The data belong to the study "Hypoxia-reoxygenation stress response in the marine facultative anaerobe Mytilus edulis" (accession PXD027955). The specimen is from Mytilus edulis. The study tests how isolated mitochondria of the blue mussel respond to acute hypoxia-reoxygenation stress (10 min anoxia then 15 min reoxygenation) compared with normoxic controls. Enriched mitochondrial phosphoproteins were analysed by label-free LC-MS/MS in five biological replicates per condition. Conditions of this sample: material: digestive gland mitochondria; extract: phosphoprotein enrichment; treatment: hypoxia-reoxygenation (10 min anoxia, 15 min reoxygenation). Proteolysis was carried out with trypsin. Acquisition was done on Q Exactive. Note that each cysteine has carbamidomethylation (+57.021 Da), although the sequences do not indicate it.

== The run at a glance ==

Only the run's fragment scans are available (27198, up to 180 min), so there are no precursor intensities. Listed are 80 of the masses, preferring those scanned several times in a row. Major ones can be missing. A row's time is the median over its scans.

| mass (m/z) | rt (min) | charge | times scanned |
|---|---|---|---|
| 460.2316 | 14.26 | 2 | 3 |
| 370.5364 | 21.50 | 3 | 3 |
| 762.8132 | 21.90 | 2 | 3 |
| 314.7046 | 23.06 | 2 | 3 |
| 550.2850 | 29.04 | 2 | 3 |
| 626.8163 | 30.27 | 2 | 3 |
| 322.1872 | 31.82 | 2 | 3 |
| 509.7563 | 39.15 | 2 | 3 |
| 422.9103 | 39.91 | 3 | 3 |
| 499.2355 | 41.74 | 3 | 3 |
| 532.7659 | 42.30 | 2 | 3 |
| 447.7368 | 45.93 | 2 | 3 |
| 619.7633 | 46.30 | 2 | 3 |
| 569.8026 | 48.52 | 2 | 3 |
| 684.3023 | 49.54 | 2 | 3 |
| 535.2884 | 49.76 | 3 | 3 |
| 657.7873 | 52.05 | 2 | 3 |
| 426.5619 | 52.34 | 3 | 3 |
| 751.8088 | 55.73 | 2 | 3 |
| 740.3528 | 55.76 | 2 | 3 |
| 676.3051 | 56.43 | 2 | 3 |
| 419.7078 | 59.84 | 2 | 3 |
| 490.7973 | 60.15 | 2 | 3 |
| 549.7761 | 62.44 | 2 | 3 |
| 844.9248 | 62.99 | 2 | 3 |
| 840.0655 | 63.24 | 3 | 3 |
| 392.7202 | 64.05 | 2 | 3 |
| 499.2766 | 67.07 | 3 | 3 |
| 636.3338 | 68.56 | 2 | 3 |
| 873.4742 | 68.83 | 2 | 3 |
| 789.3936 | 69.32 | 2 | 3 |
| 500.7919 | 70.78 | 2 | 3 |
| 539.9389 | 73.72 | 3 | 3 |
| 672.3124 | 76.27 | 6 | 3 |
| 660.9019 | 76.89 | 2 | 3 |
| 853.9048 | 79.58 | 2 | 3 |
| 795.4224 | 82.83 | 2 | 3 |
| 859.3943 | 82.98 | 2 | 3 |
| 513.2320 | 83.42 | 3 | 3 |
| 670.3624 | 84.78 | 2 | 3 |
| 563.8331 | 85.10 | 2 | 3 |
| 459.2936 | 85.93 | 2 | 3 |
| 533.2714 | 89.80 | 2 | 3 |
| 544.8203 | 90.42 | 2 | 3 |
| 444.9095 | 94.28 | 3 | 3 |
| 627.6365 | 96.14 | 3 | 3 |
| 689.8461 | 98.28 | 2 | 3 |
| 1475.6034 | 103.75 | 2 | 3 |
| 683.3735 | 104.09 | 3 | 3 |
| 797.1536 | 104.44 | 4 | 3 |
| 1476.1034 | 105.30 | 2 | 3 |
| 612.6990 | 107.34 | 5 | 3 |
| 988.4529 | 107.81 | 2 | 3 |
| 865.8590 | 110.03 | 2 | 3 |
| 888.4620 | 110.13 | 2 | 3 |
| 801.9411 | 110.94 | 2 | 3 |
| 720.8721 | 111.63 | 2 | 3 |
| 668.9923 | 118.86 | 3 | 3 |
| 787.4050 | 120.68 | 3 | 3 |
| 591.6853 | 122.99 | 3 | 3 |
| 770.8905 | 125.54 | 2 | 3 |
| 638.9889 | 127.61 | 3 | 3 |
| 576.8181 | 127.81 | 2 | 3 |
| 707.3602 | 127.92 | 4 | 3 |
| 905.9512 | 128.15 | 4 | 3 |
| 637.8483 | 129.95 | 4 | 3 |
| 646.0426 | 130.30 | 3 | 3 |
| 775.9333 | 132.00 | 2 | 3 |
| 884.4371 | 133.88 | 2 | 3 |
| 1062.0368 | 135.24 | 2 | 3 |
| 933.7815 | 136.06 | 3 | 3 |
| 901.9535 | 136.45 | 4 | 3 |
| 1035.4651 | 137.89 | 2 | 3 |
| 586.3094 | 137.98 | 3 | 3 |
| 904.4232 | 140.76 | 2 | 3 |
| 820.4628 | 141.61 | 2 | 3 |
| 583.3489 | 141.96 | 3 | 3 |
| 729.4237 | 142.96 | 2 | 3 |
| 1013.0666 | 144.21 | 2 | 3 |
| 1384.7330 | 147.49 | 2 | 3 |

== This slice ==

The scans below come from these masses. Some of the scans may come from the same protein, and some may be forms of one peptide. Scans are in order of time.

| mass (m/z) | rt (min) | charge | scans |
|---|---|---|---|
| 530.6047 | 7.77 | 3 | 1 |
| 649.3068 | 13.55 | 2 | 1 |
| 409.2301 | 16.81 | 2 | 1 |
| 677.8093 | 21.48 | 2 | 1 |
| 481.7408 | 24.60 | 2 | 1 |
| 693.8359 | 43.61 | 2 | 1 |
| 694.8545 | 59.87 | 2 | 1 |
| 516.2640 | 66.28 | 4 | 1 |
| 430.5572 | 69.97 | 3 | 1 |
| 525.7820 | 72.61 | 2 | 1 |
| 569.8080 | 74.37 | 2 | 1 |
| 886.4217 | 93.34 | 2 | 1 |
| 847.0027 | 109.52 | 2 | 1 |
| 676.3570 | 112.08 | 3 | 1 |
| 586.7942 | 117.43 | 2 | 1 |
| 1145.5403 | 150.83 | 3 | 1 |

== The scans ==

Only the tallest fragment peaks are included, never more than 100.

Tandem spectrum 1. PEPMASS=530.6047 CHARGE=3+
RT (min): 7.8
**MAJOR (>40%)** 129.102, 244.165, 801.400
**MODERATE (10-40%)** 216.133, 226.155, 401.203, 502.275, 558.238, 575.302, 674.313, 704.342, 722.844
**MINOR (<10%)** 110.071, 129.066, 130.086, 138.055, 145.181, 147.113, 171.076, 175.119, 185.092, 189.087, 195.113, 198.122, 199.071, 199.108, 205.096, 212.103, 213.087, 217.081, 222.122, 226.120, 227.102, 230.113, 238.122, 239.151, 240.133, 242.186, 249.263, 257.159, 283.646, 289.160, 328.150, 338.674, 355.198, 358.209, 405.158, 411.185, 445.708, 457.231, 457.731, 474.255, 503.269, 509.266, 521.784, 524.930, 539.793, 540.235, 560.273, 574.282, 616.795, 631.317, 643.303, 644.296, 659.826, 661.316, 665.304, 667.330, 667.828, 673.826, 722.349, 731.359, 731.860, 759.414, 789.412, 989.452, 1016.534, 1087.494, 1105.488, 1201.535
Explained peaks: y1 +K = 147.113; y2 +P = 244.165; y4 +TE = 474.255; y5 +T = 575.302; y6 +E = 704.342; y7 +P = 801.400; y7^2+ = 401.203; y9 +SK = 1016.534; y11^2+ +SE = 616.795; y12^2+ +T = 667.330; y13^2+ +Q = 731.359; b2 +KQ = 257.159; b3 +T = 358.209; b5 +SE = 574.282; b6 +S = 661.316; b7 +K = 789.412; b12^2+ = 673.826; b13^2+ +P = 722.349; y1-18 = 129.102; y1-17 = 130.086; y2-18 = 226.155; y3-18 = 355.198; y4-17 = 457.231; y13-17^2+ = 722.844; b2-18 = 239.151; b2-17 = 240.133; b6-18 = 643.303; b6-17 = 644.296; b12-17^2+ = 665.304; precursor-17^3+ = 524.930; int(TS-18) = 171.076; int(TS) = 189.087; int(SK-18) = 198.122; int(SE-18) = 199.071; int(PE-28) = 199.108; int(QT-18) = 212.103; int(SK) = 216.133; int(SE) = 217.081; int(PE) = 227.102; int(QT) = 230.113; int(PET) = 328.150; int(PETTE) = 558.238; y13^2+ M+1 = 731.860
ID: KQTSESKPETTEPK
Match confidence: confident, 99%

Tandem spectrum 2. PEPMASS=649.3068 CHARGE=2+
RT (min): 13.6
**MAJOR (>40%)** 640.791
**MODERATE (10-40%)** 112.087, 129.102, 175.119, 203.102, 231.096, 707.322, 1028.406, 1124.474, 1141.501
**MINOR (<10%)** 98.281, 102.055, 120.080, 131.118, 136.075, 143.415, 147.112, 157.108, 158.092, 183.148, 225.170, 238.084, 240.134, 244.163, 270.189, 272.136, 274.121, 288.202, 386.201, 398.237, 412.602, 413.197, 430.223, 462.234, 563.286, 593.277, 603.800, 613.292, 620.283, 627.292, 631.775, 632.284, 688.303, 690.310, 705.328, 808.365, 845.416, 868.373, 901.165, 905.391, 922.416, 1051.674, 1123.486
Explained peaks: y1 +R = 175.119; y6 = 705.328; y7 +Y = 868.373; y8 +C = 1028.406; y9 +L = 1141.501; b2 +RL = 270.189; b3 +C = 430.223; b4 +Y = 593.277; b5 +N = 707.322; b6 +T = 808.365; b7 +N = 922.416; b9 +SN = 1123.486; y1-18 = 157.108; y1-17 = 158.092; y2-17 = 272.136; y6-17 = 688.303; y9-17 = 1124.474; b3-17 = 413.197; b5-17 = 690.310; b7-17 = 905.391; precursor-17^2+ = 640.791; int(LC) = 274.121; immonium R-17 = 112.087; immonium Y = 136.075
ID: RLCYNTNSNR
Match confidence: confident, 99%

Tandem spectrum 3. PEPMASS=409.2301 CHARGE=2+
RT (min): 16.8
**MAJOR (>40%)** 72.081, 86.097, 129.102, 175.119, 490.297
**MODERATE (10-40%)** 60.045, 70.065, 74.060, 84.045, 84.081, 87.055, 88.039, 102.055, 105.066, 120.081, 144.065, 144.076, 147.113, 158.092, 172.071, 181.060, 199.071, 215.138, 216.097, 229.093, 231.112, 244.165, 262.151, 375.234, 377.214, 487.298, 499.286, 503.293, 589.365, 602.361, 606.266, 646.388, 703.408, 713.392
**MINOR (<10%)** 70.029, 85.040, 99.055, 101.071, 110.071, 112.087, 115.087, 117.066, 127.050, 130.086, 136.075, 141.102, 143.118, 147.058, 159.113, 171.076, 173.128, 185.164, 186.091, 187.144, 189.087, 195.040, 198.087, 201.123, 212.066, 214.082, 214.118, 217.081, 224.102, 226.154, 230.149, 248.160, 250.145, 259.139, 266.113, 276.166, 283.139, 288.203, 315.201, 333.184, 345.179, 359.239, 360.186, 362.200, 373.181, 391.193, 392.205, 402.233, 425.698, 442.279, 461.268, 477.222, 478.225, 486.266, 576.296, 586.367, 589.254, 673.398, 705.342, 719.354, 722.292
Explained peaks: y1 +R = 175.119; y2 +T = 276.166; y3 +T = 377.214; y4 +I = 490.297; y5 +V = 589.365; y6 +G = 646.388; y7 +G = 703.408; b2 +NG = 172.071; b3 +G = 229.093; y1-17 = 158.092; y2-17 = 259.139; y3-17 = 360.186; b3-17 = 212.066; a1 = 87.055; a2 = 144.076; int(GGV) = 214.118; immonium V = 72.081; immonium T = 74.060; immonium L/I = 86.097; immonium R-17 = 112.087
ID: NGGVITTR
Match confidence: confident, 99%

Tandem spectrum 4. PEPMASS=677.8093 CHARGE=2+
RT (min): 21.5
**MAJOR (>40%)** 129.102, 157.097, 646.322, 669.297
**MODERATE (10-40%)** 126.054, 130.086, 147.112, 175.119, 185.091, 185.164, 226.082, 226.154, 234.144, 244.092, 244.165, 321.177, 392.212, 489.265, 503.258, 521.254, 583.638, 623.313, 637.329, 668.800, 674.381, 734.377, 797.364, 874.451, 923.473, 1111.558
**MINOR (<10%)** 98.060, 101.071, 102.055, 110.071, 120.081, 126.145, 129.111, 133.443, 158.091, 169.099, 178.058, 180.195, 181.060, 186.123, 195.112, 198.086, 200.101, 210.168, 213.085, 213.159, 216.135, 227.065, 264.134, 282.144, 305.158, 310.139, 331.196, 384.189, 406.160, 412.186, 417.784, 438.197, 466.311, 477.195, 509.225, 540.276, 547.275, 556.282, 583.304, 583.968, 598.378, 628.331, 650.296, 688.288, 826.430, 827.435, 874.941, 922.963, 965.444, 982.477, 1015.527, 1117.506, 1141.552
Explained peaks: y1 +K = 147.112; y2 +S = 234.144; y3 +S = 321.177; y4 +A = 392.212; y5 +E = 521.254; y6 +E = 650.296; y7 +F = 797.364; y9 +GK = 982.477; b2 +QD = 244.092; y1-18 = 129.102; y1-17 = 130.086; y2-18 = 216.135; y9-17 = 965.444; b2-18 = 226.082; b2-17 = 227.065; b6-17 = 688.288; a1 = 101.071; precursor-18^2+ = 668.800; precursor-17^2+ = 669.297; int(FEE) = 406.160; int(FEEA) = 477.195; immonium E = 102.055; immonium F = 120.081
ID: QDEGKFEEASSK
Match confidence: confident, 99%

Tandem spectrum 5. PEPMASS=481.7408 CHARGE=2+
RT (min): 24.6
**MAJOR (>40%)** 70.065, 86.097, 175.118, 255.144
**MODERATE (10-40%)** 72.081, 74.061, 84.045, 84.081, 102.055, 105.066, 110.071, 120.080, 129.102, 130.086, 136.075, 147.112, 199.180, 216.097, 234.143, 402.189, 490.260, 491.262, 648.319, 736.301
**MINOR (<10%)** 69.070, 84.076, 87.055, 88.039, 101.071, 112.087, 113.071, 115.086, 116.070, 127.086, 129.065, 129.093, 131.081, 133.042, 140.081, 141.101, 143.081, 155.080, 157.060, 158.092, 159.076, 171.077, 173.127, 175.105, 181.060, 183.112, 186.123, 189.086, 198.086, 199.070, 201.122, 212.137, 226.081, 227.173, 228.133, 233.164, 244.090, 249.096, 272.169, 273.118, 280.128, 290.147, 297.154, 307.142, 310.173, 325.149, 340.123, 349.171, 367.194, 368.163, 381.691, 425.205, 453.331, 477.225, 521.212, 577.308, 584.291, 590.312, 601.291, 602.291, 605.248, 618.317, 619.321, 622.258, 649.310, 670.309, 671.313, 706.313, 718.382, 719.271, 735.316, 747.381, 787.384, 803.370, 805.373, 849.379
Explained peaks: y1 +K = 147.112; y2 +S = 234.143; y3 +D = 349.171; y6 +GLE = 648.319; y7 +V = 747.381; b2 +SQ = 216.097; y1-18 = 129.102; y1-17 = 130.086; b2-18 = 198.086; b2-17 = 199.070; b3-18 = 297.154; immonium V = 72.081; immonium E-18 = 84.045; immonium K-17 = 84.081; immonium L/I = 86.097; immonium D = 88.039; immonium Q = 101.071; immonium E = 102.055
ID: SQVGLEDSK
Match confidence: confident, 98%

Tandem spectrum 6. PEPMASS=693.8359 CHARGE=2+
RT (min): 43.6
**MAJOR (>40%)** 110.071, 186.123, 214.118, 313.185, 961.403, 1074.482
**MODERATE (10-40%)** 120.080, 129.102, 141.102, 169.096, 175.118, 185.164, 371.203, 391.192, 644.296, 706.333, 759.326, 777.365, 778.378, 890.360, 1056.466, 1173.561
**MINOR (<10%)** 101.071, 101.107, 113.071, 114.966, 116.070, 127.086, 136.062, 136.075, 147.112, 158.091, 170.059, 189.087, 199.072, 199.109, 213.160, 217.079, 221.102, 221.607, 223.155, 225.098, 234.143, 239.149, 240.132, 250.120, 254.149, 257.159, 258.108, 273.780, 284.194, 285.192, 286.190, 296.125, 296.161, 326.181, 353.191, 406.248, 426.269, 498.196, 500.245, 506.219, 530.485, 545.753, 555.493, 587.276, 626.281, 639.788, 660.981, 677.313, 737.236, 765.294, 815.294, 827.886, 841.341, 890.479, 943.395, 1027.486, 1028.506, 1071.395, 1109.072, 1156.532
Explained peaks: y1 +K = 147.112; y2 +S = 234.143; y3 +H = 371.203; y4 +E = 500.245; y5 +S = 587.276; y6 +G = 644.296; y7 +D = 759.326; y8 +M = 890.360; y9 +A = 961.403; y10 +I = 1074.482; y11 +V = 1173.561; b2 +NV = 214.118; b3 +V = 313.185; b4 +I = 426.269; y1-18 = 129.102; y3-18 = 353.191; y6-18 = 626.281; y9-18 = 943.395; y10-18 = 1056.466; y11-17 = 1156.532; b3-17 = 296.161; a2 = 186.123; a3 = 285.192; int(VI-28) = 185.164; int(SE-28) = 189.087; int(SE-18) = 199.072; int(VI) = 213.160; int(SE) = 217.079; int(HS) = 225.098; int(VIA) = 284.194; immonium K = 101.107; immonium H = 110.071
ID: NVVIAMDGSEHSK
Match confidence: confident, 99%

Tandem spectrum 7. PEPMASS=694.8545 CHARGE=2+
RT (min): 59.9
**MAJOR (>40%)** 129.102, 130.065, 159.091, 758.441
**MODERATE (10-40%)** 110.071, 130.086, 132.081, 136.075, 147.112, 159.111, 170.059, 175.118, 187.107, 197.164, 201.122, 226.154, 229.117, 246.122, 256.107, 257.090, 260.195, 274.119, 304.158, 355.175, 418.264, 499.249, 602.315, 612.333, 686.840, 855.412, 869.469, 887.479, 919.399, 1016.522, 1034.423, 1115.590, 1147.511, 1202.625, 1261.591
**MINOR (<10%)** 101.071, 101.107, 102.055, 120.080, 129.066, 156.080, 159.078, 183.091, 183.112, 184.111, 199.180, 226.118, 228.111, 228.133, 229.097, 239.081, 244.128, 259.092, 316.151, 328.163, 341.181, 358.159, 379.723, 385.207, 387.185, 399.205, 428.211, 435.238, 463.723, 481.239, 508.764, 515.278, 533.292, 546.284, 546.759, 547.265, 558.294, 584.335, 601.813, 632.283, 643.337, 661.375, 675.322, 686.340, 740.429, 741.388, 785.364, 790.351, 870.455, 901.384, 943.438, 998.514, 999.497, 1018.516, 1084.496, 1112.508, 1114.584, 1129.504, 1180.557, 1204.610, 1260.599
Explained peaks: y1 +R = 175.118; y2 +E = 304.158; y4 +IE = 546.284; y5 +E = 675.322; y6 +D = 790.351; y7 +E = 919.399; y8 +D = 1034.423; y9 +L = 1147.511; y10 +I = 1260.599; y7-18 = 901.384; y9-18 = 1129.504; a1 = 101.107; precursor-17^2+ = 686.340; immonium E = 102.055
ID: KILDEDEIEER
Match confidence: fairly confident, 90%

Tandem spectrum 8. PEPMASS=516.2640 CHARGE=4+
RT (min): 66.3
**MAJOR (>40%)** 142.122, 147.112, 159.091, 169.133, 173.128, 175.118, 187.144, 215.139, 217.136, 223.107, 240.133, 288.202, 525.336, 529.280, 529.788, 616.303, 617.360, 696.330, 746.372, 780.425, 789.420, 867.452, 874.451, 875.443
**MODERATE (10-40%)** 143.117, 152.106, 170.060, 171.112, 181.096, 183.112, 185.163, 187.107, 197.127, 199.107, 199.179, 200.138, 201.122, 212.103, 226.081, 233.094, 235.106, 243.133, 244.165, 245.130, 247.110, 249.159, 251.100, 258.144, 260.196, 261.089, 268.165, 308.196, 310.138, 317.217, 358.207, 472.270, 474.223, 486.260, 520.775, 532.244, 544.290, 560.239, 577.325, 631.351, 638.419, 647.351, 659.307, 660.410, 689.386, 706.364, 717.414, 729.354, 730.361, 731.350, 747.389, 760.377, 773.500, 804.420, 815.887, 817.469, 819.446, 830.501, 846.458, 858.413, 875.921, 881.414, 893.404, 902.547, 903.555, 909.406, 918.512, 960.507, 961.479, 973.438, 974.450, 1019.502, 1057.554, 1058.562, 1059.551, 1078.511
Explained peaks: y1 +K = 147.112; y2 +I = 260.196; y3 +G = 317.217; y5 +WQ = 631.351; y6 +D = 746.372; y11^2+ = 696.330; y12^2+ +K = 760.377; y15^3+ +PTE = 616.303; b2 +LT = 215.139; y6-17 = 729.354; y13-18^2+ = 815.887; b2-18 = 197.127; a2 = 187.144; immonium W = 159.091; y6-17 M+1 = 730.361
ID: LTPTEKEDCIKDWQGIK at M+1
Match confidence: confident, 99%

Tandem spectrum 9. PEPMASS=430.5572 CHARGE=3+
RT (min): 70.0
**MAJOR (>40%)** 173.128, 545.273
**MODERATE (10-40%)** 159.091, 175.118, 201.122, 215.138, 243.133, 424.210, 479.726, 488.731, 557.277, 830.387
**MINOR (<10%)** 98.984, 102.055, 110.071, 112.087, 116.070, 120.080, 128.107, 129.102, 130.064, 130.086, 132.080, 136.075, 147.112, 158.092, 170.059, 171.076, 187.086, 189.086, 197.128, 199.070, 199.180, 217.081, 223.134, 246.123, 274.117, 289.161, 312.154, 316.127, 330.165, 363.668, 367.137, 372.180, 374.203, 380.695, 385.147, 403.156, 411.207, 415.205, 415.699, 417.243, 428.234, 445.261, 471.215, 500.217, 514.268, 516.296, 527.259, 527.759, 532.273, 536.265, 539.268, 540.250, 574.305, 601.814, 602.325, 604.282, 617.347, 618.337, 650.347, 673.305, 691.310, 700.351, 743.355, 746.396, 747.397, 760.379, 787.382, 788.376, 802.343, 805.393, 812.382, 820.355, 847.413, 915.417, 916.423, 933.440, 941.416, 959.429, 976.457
Explained peaks: y1 +R = 175.118; y3 +NR = 445.261; y3^2+ = 223.134; y4 +E = 574.305; y5 +W = 760.379; y5^2+ = 380.695; y6 +S = 847.413; y6^2+ = 424.210; y7 +E = 976.457; y7^2+ = 488.731; y8^2+ +I = 545.273; y9^2+ +L = 601.814; b2 +SL = 201.122; y1-17 = 158.092; y3-17 = 428.234; y4-17 = 557.277; y5-17 = 743.355; y5-17^2+ = 372.180; y6-17 = 830.387; y6-18^2+ = 415.205; y6-17^2+ = 415.699; y7-18^2+ = 479.726; y8-18^2+ = 536.265; a2 = 173.128; int(ES-28) = 189.086; int(ES-18) = 199.070; int(IE-28) = 215.138; int(ES) = 217.081; int(IE) = 243.133; int(SW-28) = 246.123; int(SW) = 274.117; int(IES-18) = 312.154; int(WE) = 316.127; int(IES) = 330.165; int(ESW-18) = 385.147; int(ESW) = 403.156; immonium E = 102.055; immonium R-17 = 112.087; immonium W = 159.091
ID: SLIESWENRR
Match confidence: confident, 99%

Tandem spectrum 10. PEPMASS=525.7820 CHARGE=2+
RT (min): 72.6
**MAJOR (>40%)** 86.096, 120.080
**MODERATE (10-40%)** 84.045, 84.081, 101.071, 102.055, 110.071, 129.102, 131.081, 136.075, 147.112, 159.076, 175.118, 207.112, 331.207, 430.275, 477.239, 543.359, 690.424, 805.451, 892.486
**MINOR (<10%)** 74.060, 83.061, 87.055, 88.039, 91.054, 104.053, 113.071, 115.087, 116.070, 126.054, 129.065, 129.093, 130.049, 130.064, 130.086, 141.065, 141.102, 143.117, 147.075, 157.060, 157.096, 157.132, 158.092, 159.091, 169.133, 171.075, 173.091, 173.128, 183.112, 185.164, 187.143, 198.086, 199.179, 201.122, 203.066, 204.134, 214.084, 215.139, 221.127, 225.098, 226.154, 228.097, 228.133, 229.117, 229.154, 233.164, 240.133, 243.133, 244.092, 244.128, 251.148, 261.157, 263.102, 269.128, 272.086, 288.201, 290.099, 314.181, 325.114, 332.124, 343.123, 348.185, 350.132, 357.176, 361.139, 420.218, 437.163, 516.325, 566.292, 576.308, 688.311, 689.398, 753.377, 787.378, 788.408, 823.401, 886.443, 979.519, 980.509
Explained peaks: y1 +R = 175.118; y3 +GV = 331.207; y4 +V = 430.275; y5 +I = 543.359; y6 +F = 690.424; y7 +D = 805.451; y8 +S = 892.486; y9 +S = 979.519; b2 +AS = 159.076; y1-17 = 158.092; y3-17 = 314.181; b2-18 = 141.065; b3-18 = 228.097; b4-18 = 343.123; a2 = 131.081; int(VG-28) = 129.102; int(VG) = 157.096; int(SD) = 203.066; int(FI-28) = 233.164; int(FI) = 261.157; int(DF) = 263.102; int(SSD-18) = 272.086; int(SSD) = 290.099; int(SDF-18) = 332.124; int(SDF) = 350.132; int(SSDF) = 437.163; immonium L/I = 86.096; immonium D = 88.039; immonium F = 120.080
ID: ASSDFIVGVR
Match confidence: confident, 99%

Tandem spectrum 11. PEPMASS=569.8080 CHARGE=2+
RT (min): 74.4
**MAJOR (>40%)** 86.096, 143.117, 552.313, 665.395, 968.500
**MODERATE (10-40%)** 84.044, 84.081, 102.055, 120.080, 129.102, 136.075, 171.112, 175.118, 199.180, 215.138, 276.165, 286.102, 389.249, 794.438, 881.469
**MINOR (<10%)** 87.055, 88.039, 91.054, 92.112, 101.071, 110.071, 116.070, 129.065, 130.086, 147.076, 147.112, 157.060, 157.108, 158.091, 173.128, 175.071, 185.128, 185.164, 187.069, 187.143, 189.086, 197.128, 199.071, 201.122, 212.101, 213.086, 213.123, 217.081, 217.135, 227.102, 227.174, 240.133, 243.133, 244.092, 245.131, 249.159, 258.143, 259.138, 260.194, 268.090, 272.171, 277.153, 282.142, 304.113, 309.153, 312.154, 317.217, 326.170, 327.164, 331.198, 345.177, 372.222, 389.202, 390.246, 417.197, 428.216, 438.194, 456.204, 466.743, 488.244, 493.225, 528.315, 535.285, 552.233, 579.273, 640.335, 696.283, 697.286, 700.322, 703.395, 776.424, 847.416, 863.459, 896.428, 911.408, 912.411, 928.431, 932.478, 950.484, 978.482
Explained peaks: y1 +R = 175.118; y2 +T = 276.165; y3 +L = 389.249; y4 +Y = 552.313; y5 +I = 665.395; y6 +E = 794.438; y7 +S = 881.469; y8 +S = 968.500; b2 +GL = 171.112; b3 +S = 258.143; b4 +S = 345.177; y1-18 = 157.108; y1-17 = 158.091; y2-17 = 259.138; y3-17 = 372.222; y4-17 = 535.285; y6-18 = 776.424; y8-18 = 950.484; b3-18 = 240.133; b4-18 = 327.164; b5-18 = 456.204; a2 = 143.117; int(SS-28) = 147.076; int(SS-18) = 157.060; int(LS-28) = 173.128; int(SS) = 175.071; int(LT-28) = 187.143; int(SE-28) = 189.086; int(LT-18) = 197.128; int(SE-18) = 199.071; int(LS) = 201.122; int(LT) = 215.138; int(SE) = 217.081; int(EI) = 243.133; int(IY-28) = 249.159; int(IY) = 277.153; int(SSE-18) = 286.102; int(SSE) = 304.113; int(LSSE) = 417.197; int(SEIY) = 493.225; immonium E-18 = 84.044; immonium L/I = 86.096; immonium E = 102.055; immonium Y = 136.075
ID: GLSSEIYLTR
Match confidence: confident, 99%

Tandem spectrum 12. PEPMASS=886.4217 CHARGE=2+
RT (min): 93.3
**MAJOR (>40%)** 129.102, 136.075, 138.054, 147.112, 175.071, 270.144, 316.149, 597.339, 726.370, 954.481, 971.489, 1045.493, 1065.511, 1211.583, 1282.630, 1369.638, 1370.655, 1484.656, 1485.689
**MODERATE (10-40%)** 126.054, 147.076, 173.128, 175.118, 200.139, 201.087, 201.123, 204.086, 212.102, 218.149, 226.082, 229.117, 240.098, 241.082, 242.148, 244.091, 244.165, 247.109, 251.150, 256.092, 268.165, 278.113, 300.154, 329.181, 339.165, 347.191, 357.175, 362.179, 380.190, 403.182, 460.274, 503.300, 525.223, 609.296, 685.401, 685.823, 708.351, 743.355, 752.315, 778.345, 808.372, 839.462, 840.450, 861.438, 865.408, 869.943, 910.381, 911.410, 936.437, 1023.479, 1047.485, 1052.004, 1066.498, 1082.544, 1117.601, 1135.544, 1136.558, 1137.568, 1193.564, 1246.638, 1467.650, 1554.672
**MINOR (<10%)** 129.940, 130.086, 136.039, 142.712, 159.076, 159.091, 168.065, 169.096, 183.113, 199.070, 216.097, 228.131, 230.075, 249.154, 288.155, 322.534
Explained peaks: y1 +K = 147.112; y2 +A = 218.149; y3 +E = 347.191; y4 +L = 460.274; y5 +H = 597.339; y6 +E = 726.370; y7 +I = 839.462; y8 +D = 954.481; y9 +Q = 1082.544; y10 +E = 1211.583; y11 +A = 1282.630; y12 +S = 1369.638; b2 +SS = 175.071; b3 +L = 288.155; b4 +D = 403.182; b14 = 1554.672; y1-18 = 129.102; y1-17 = 130.086; y2-18 = 200.139; y2-17 = 201.123; y3-18 = 329.181; y9-17 = 1065.511; y10-18 = 1193.564; y13-17 = 1467.650; b3-18 = 270.144; a2 = 147.076; int(SLD) = 316.149; int(QDI) = 357.175; int(IEH-18) = 362.179; int(IEH) = 380.190
ID: SSLDSAEQDIEHLEAK
Match confidence: confident, 99%

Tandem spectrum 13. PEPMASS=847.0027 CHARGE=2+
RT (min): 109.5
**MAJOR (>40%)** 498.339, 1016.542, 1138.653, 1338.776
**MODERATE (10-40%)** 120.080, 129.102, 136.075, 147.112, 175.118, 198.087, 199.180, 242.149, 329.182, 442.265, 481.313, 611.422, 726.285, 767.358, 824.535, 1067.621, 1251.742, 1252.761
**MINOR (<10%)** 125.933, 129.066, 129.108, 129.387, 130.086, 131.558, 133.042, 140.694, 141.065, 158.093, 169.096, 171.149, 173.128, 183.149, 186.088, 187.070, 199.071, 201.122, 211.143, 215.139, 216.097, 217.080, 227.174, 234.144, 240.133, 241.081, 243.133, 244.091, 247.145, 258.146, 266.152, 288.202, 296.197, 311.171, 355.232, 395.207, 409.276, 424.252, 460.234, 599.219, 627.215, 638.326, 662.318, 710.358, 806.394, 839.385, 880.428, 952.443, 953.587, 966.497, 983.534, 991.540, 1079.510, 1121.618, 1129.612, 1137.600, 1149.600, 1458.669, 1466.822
Explained peaks: y1 +R = 175.118; y2 +I = 288.202; y4 +PL = 498.339; y5 +I = 611.422; y7 +NV = 824.535; y8 +E = 953.587; y9 +N = 1067.621; y10 +A = 1138.653; y11 +I = 1251.742; y12 +S = 1338.776; y13 +Q = 1466.822; b2 +IL = 227.174; b3 +Q = 355.232; b4 +S = 442.265; y1-17 = 158.093; y4-17 = 481.313; y10-17 = 1121.618; b4-18 = 424.252; b9-17 = 966.497; a2 = 199.180; int(SI-28) = 173.128; int(IP-28) = 183.149; int(AN) = 186.088; int(QS-18) = 198.087; int(SI) = 201.122; int(IP) = 211.143; int(QS) = 216.097; int(LQ) = 242.149; int(NE) = 244.091; int(LQS-18) = 311.171; int(LQS) = 329.182
ID: ILQSIANENVIPLIR
Match confidence: confident, 99%

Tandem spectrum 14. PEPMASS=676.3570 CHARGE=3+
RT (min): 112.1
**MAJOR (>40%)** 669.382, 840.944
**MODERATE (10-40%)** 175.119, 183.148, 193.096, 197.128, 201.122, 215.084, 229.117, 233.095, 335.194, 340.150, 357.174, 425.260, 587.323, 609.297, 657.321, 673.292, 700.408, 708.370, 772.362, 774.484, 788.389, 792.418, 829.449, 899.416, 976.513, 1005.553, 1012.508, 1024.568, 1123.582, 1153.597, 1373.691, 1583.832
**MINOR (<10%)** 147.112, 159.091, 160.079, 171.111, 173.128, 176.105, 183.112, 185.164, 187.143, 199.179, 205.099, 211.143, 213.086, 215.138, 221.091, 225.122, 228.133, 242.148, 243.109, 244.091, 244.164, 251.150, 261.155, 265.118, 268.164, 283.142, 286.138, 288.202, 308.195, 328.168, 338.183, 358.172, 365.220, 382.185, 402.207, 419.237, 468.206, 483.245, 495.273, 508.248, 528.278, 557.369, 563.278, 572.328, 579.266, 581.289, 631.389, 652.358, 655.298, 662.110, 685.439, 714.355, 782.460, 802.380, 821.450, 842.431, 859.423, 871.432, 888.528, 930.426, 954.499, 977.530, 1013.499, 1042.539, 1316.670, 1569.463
Explained peaks: y1 +R = 175.119; y2 +I = 288.202; y3 +H = 425.260; y4 +F = 572.328; y5 +P = 669.382; y5^2+ = 335.194; y6 +I = 782.460; y9 +GGQ = 1024.568; y10 +E = 1153.597; y11 +Y = 1316.670; y12 +G = 1373.691; y14 +PL = 1583.832; y14^2+ = 792.418; y15^2+ +P = 840.944; b2 +MT = 233.095; y5-17 = 652.358; b2-18 = 215.084; b3-18 = 328.168; a2 = 205.099; int(GGQ) = 243.109; int(EGG) = 244.091; int(PLG) = 268.164; int(LPP) = 308.195; int(PPLG) = 365.220; int(PFH) = 382.185; int(IPFH) = 495.273; int(PPLGY) = 528.278; int(PPLGYE) = 657.321
ID: MTLPPLGYEGGQIPFHIR at M+1
Match confidence: confident, 99%

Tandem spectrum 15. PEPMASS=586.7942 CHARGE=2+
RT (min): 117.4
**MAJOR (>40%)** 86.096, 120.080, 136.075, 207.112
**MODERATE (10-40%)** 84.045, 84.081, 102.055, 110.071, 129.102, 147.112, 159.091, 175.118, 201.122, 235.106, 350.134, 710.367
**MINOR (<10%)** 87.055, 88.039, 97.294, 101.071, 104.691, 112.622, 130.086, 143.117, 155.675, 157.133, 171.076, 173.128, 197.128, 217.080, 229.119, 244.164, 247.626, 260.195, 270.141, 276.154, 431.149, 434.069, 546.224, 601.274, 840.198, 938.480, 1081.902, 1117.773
Explained peaks: y1 +K = 147.112; y2 +E = 276.154; y6 = 710.367; y8 +DL = 938.480; b2 +SF = 235.106; b3 +D = 350.134; y1-18 = 129.102; y1-17 = 130.086; a2 = 207.112; int(SI-28) = 173.128; int(SI) = 201.122; int(DL) = 229.119; immonium E-18 = 84.045; immonium K-17 = 84.081; immonium L/I = 86.096; immonium D = 88.039; immonium E = 102.055; immonium F = 120.080
ID: SFDLFSSIEK
Match confidence: leaning, 75%

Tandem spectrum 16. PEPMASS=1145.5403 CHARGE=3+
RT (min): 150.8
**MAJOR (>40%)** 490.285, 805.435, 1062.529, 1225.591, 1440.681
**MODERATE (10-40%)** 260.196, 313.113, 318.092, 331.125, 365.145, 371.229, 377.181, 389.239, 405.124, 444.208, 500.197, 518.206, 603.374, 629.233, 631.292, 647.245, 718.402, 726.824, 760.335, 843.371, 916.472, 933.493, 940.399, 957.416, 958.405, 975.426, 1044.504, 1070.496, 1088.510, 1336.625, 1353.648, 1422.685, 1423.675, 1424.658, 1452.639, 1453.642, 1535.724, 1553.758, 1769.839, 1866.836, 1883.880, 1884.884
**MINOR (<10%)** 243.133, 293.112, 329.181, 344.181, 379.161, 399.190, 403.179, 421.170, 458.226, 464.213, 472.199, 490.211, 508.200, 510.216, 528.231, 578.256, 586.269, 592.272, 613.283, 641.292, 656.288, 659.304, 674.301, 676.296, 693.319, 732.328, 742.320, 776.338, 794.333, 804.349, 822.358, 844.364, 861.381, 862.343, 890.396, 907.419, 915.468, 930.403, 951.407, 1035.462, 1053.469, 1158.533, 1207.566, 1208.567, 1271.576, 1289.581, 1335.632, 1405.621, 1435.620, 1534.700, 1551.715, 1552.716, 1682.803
Explained peaks: y2 +LK = 260.196; y3 +E = 389.239; y4 +T = 490.285; y5 +I = 603.374; y6 +D = 718.402; y7 +S = 805.435; y8 +Q = 933.493; y9 +E = 1062.529; y10 +Y = 1225.591; y11 +Q = 1353.648; y12 +S = 1440.681; y13 +I = 1553.758; y14 +E = 1682.803; y15 +S = 1769.839; y16 +N = 1883.880; b4 = 403.179; b5 +D = 518.206; b6 +L = 631.292; b7 +E = 760.335; b8 +T = 861.381; b9 +N = 975.426; b10 +I = 1088.510; b12 +SN = 1289.581; b13 +Y = 1452.639; b14 +V = 1551.715; y3-18 = 371.229; y8-18 = 915.468; y10-18 = 1207.566; y10-17 = 1208.567; y11-18 = 1335.632; y11-17 = 1336.625; y12-18 = 1422.685; y16-17 = 1866.836; b5-18 = 500.197; b6-18 = 613.283; b7-18 = 742.320; b8-18 = 843.371; b9-18 = 957.416; b9-17 = 958.405; b10-18 = 1070.496; b12-18 = 1271.576; b13-17 = 1435.620; b14-17 = 1534.700; a5 = 490.211; a13 = 1424.658; int(LE) = 243.133; int(YE) = 293.112; int(NSE-18) = 313.113; int(SDD) = 318.092; int(TNI) = 329.181; int(NSE) = 331.125; int(LET) = 344.181; int(SNY) = 365.145; int(NYV) = 377.181; int(SQY) = 379.161; int(SSDD) = 405.124; int(QYE) = 421.170; int(NSEI) = 444.208; int(LETN) = 458.226; int(SNYV) = 464.213; int(SQYE) = 508.200; b13 M+1 = 1453.642; b14 M+1 = 1552.716; y16 M+1 = 1884.884
ID: ISSDDLETNISNYVNSEISQYEQSDITELK
Match confidence: confident, 99%

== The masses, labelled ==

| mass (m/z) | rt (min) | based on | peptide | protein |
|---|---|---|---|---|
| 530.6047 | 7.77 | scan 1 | KQTSESKPETTEPK | Uncharacterized protein (A0A8S3RQ78) |
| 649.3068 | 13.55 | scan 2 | RLCYNTNSNR | Large ribosomal subunit protein eL34 (A0A8S3V270) |
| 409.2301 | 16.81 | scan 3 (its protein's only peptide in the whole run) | NGGVITTR | Large ribosomal subunit protein uL15m (A0A8S3VDF7) (rests on one peptide) |
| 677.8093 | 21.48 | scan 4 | QDEGKFEEASSK | Uncharacterized protein (A0A8S3RQ78) |
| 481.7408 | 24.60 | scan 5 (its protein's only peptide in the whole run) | SQVGLEDSK | RASEF (A0A8S3SJR4) (rests on one peptide) |
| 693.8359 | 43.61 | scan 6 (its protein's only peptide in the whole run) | NVVIAMDGSEHSK | UspA domain-containing protein (A0A8S3QVS7) (rests on one peptide) |
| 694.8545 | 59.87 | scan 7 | KILDEDEIEER | MRPS27 (A0A8S3UC83) |
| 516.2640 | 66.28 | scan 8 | LTPTEKEDCIKDWQGIK at M+1 | MRPS27 (A0A8S3UC83) |
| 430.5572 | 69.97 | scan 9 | SLIESWENRR | MRPS27 (A0A8S3UC83) |
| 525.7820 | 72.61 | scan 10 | ASSDFIVGVR | ACAP (A0A8S3VE95) |
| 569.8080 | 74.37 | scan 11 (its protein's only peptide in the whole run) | GLSSEIYLTR | PLXNA (A0A8S3Q238) (rests on one peptide) |
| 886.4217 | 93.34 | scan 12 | SSLDSAEQDIEHLEAK | ACAP (A0A8S3VE95) |
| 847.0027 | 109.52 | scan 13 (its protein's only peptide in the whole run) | ILQSIANENVIPLIR | Solute carrier family 12 member 8 (A0A8S3QW86) (rests on one peptide) |
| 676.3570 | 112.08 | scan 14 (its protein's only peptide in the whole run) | MTLPPLGYEGGQIPFHIR at M+1 | Large ribosomal subunit protein uL15m (A0A8S3VDF7) (rests on one peptide) |
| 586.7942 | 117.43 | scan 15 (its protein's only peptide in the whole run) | SFDLFSSIEK (uncertain) | Uncharacterized protein (A0A8S3UKY2), if the peptide is right (rests on one peptide) |
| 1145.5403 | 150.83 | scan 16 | ISSDDLETNISNYVNSEISQYEQSDITELK | MRPS27 (A0A8S3UC83) |

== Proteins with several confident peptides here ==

- Scans 1 and 4: 2 peptides of Uncharacterized protein (MEDL_24753, A0A8S3RQ78). These scans cover residues 310-321 and 474-487 of its 571 residues.
- Scans 3 and 14: 2 peptides of Large ribosomal subunit protein uL15m (MEDL_67287, A0A8S3VDF7). These scans cover residues 60-77 and 170-177 of its 296 residues.
- Scans 7, 8, 9 and 16: 4 peptides of MRPS27 (MEDL_52576, A0A8S3UC83). These scans cover residues 331-347, 356-395 and 456-466 of its 479 residues.
- Scans 10 and 12: 2 peptides of ACAP (MEDL_66527, A0A8S3VE95). These scans cover residues 9-24 and 45-54 of its 236 residues.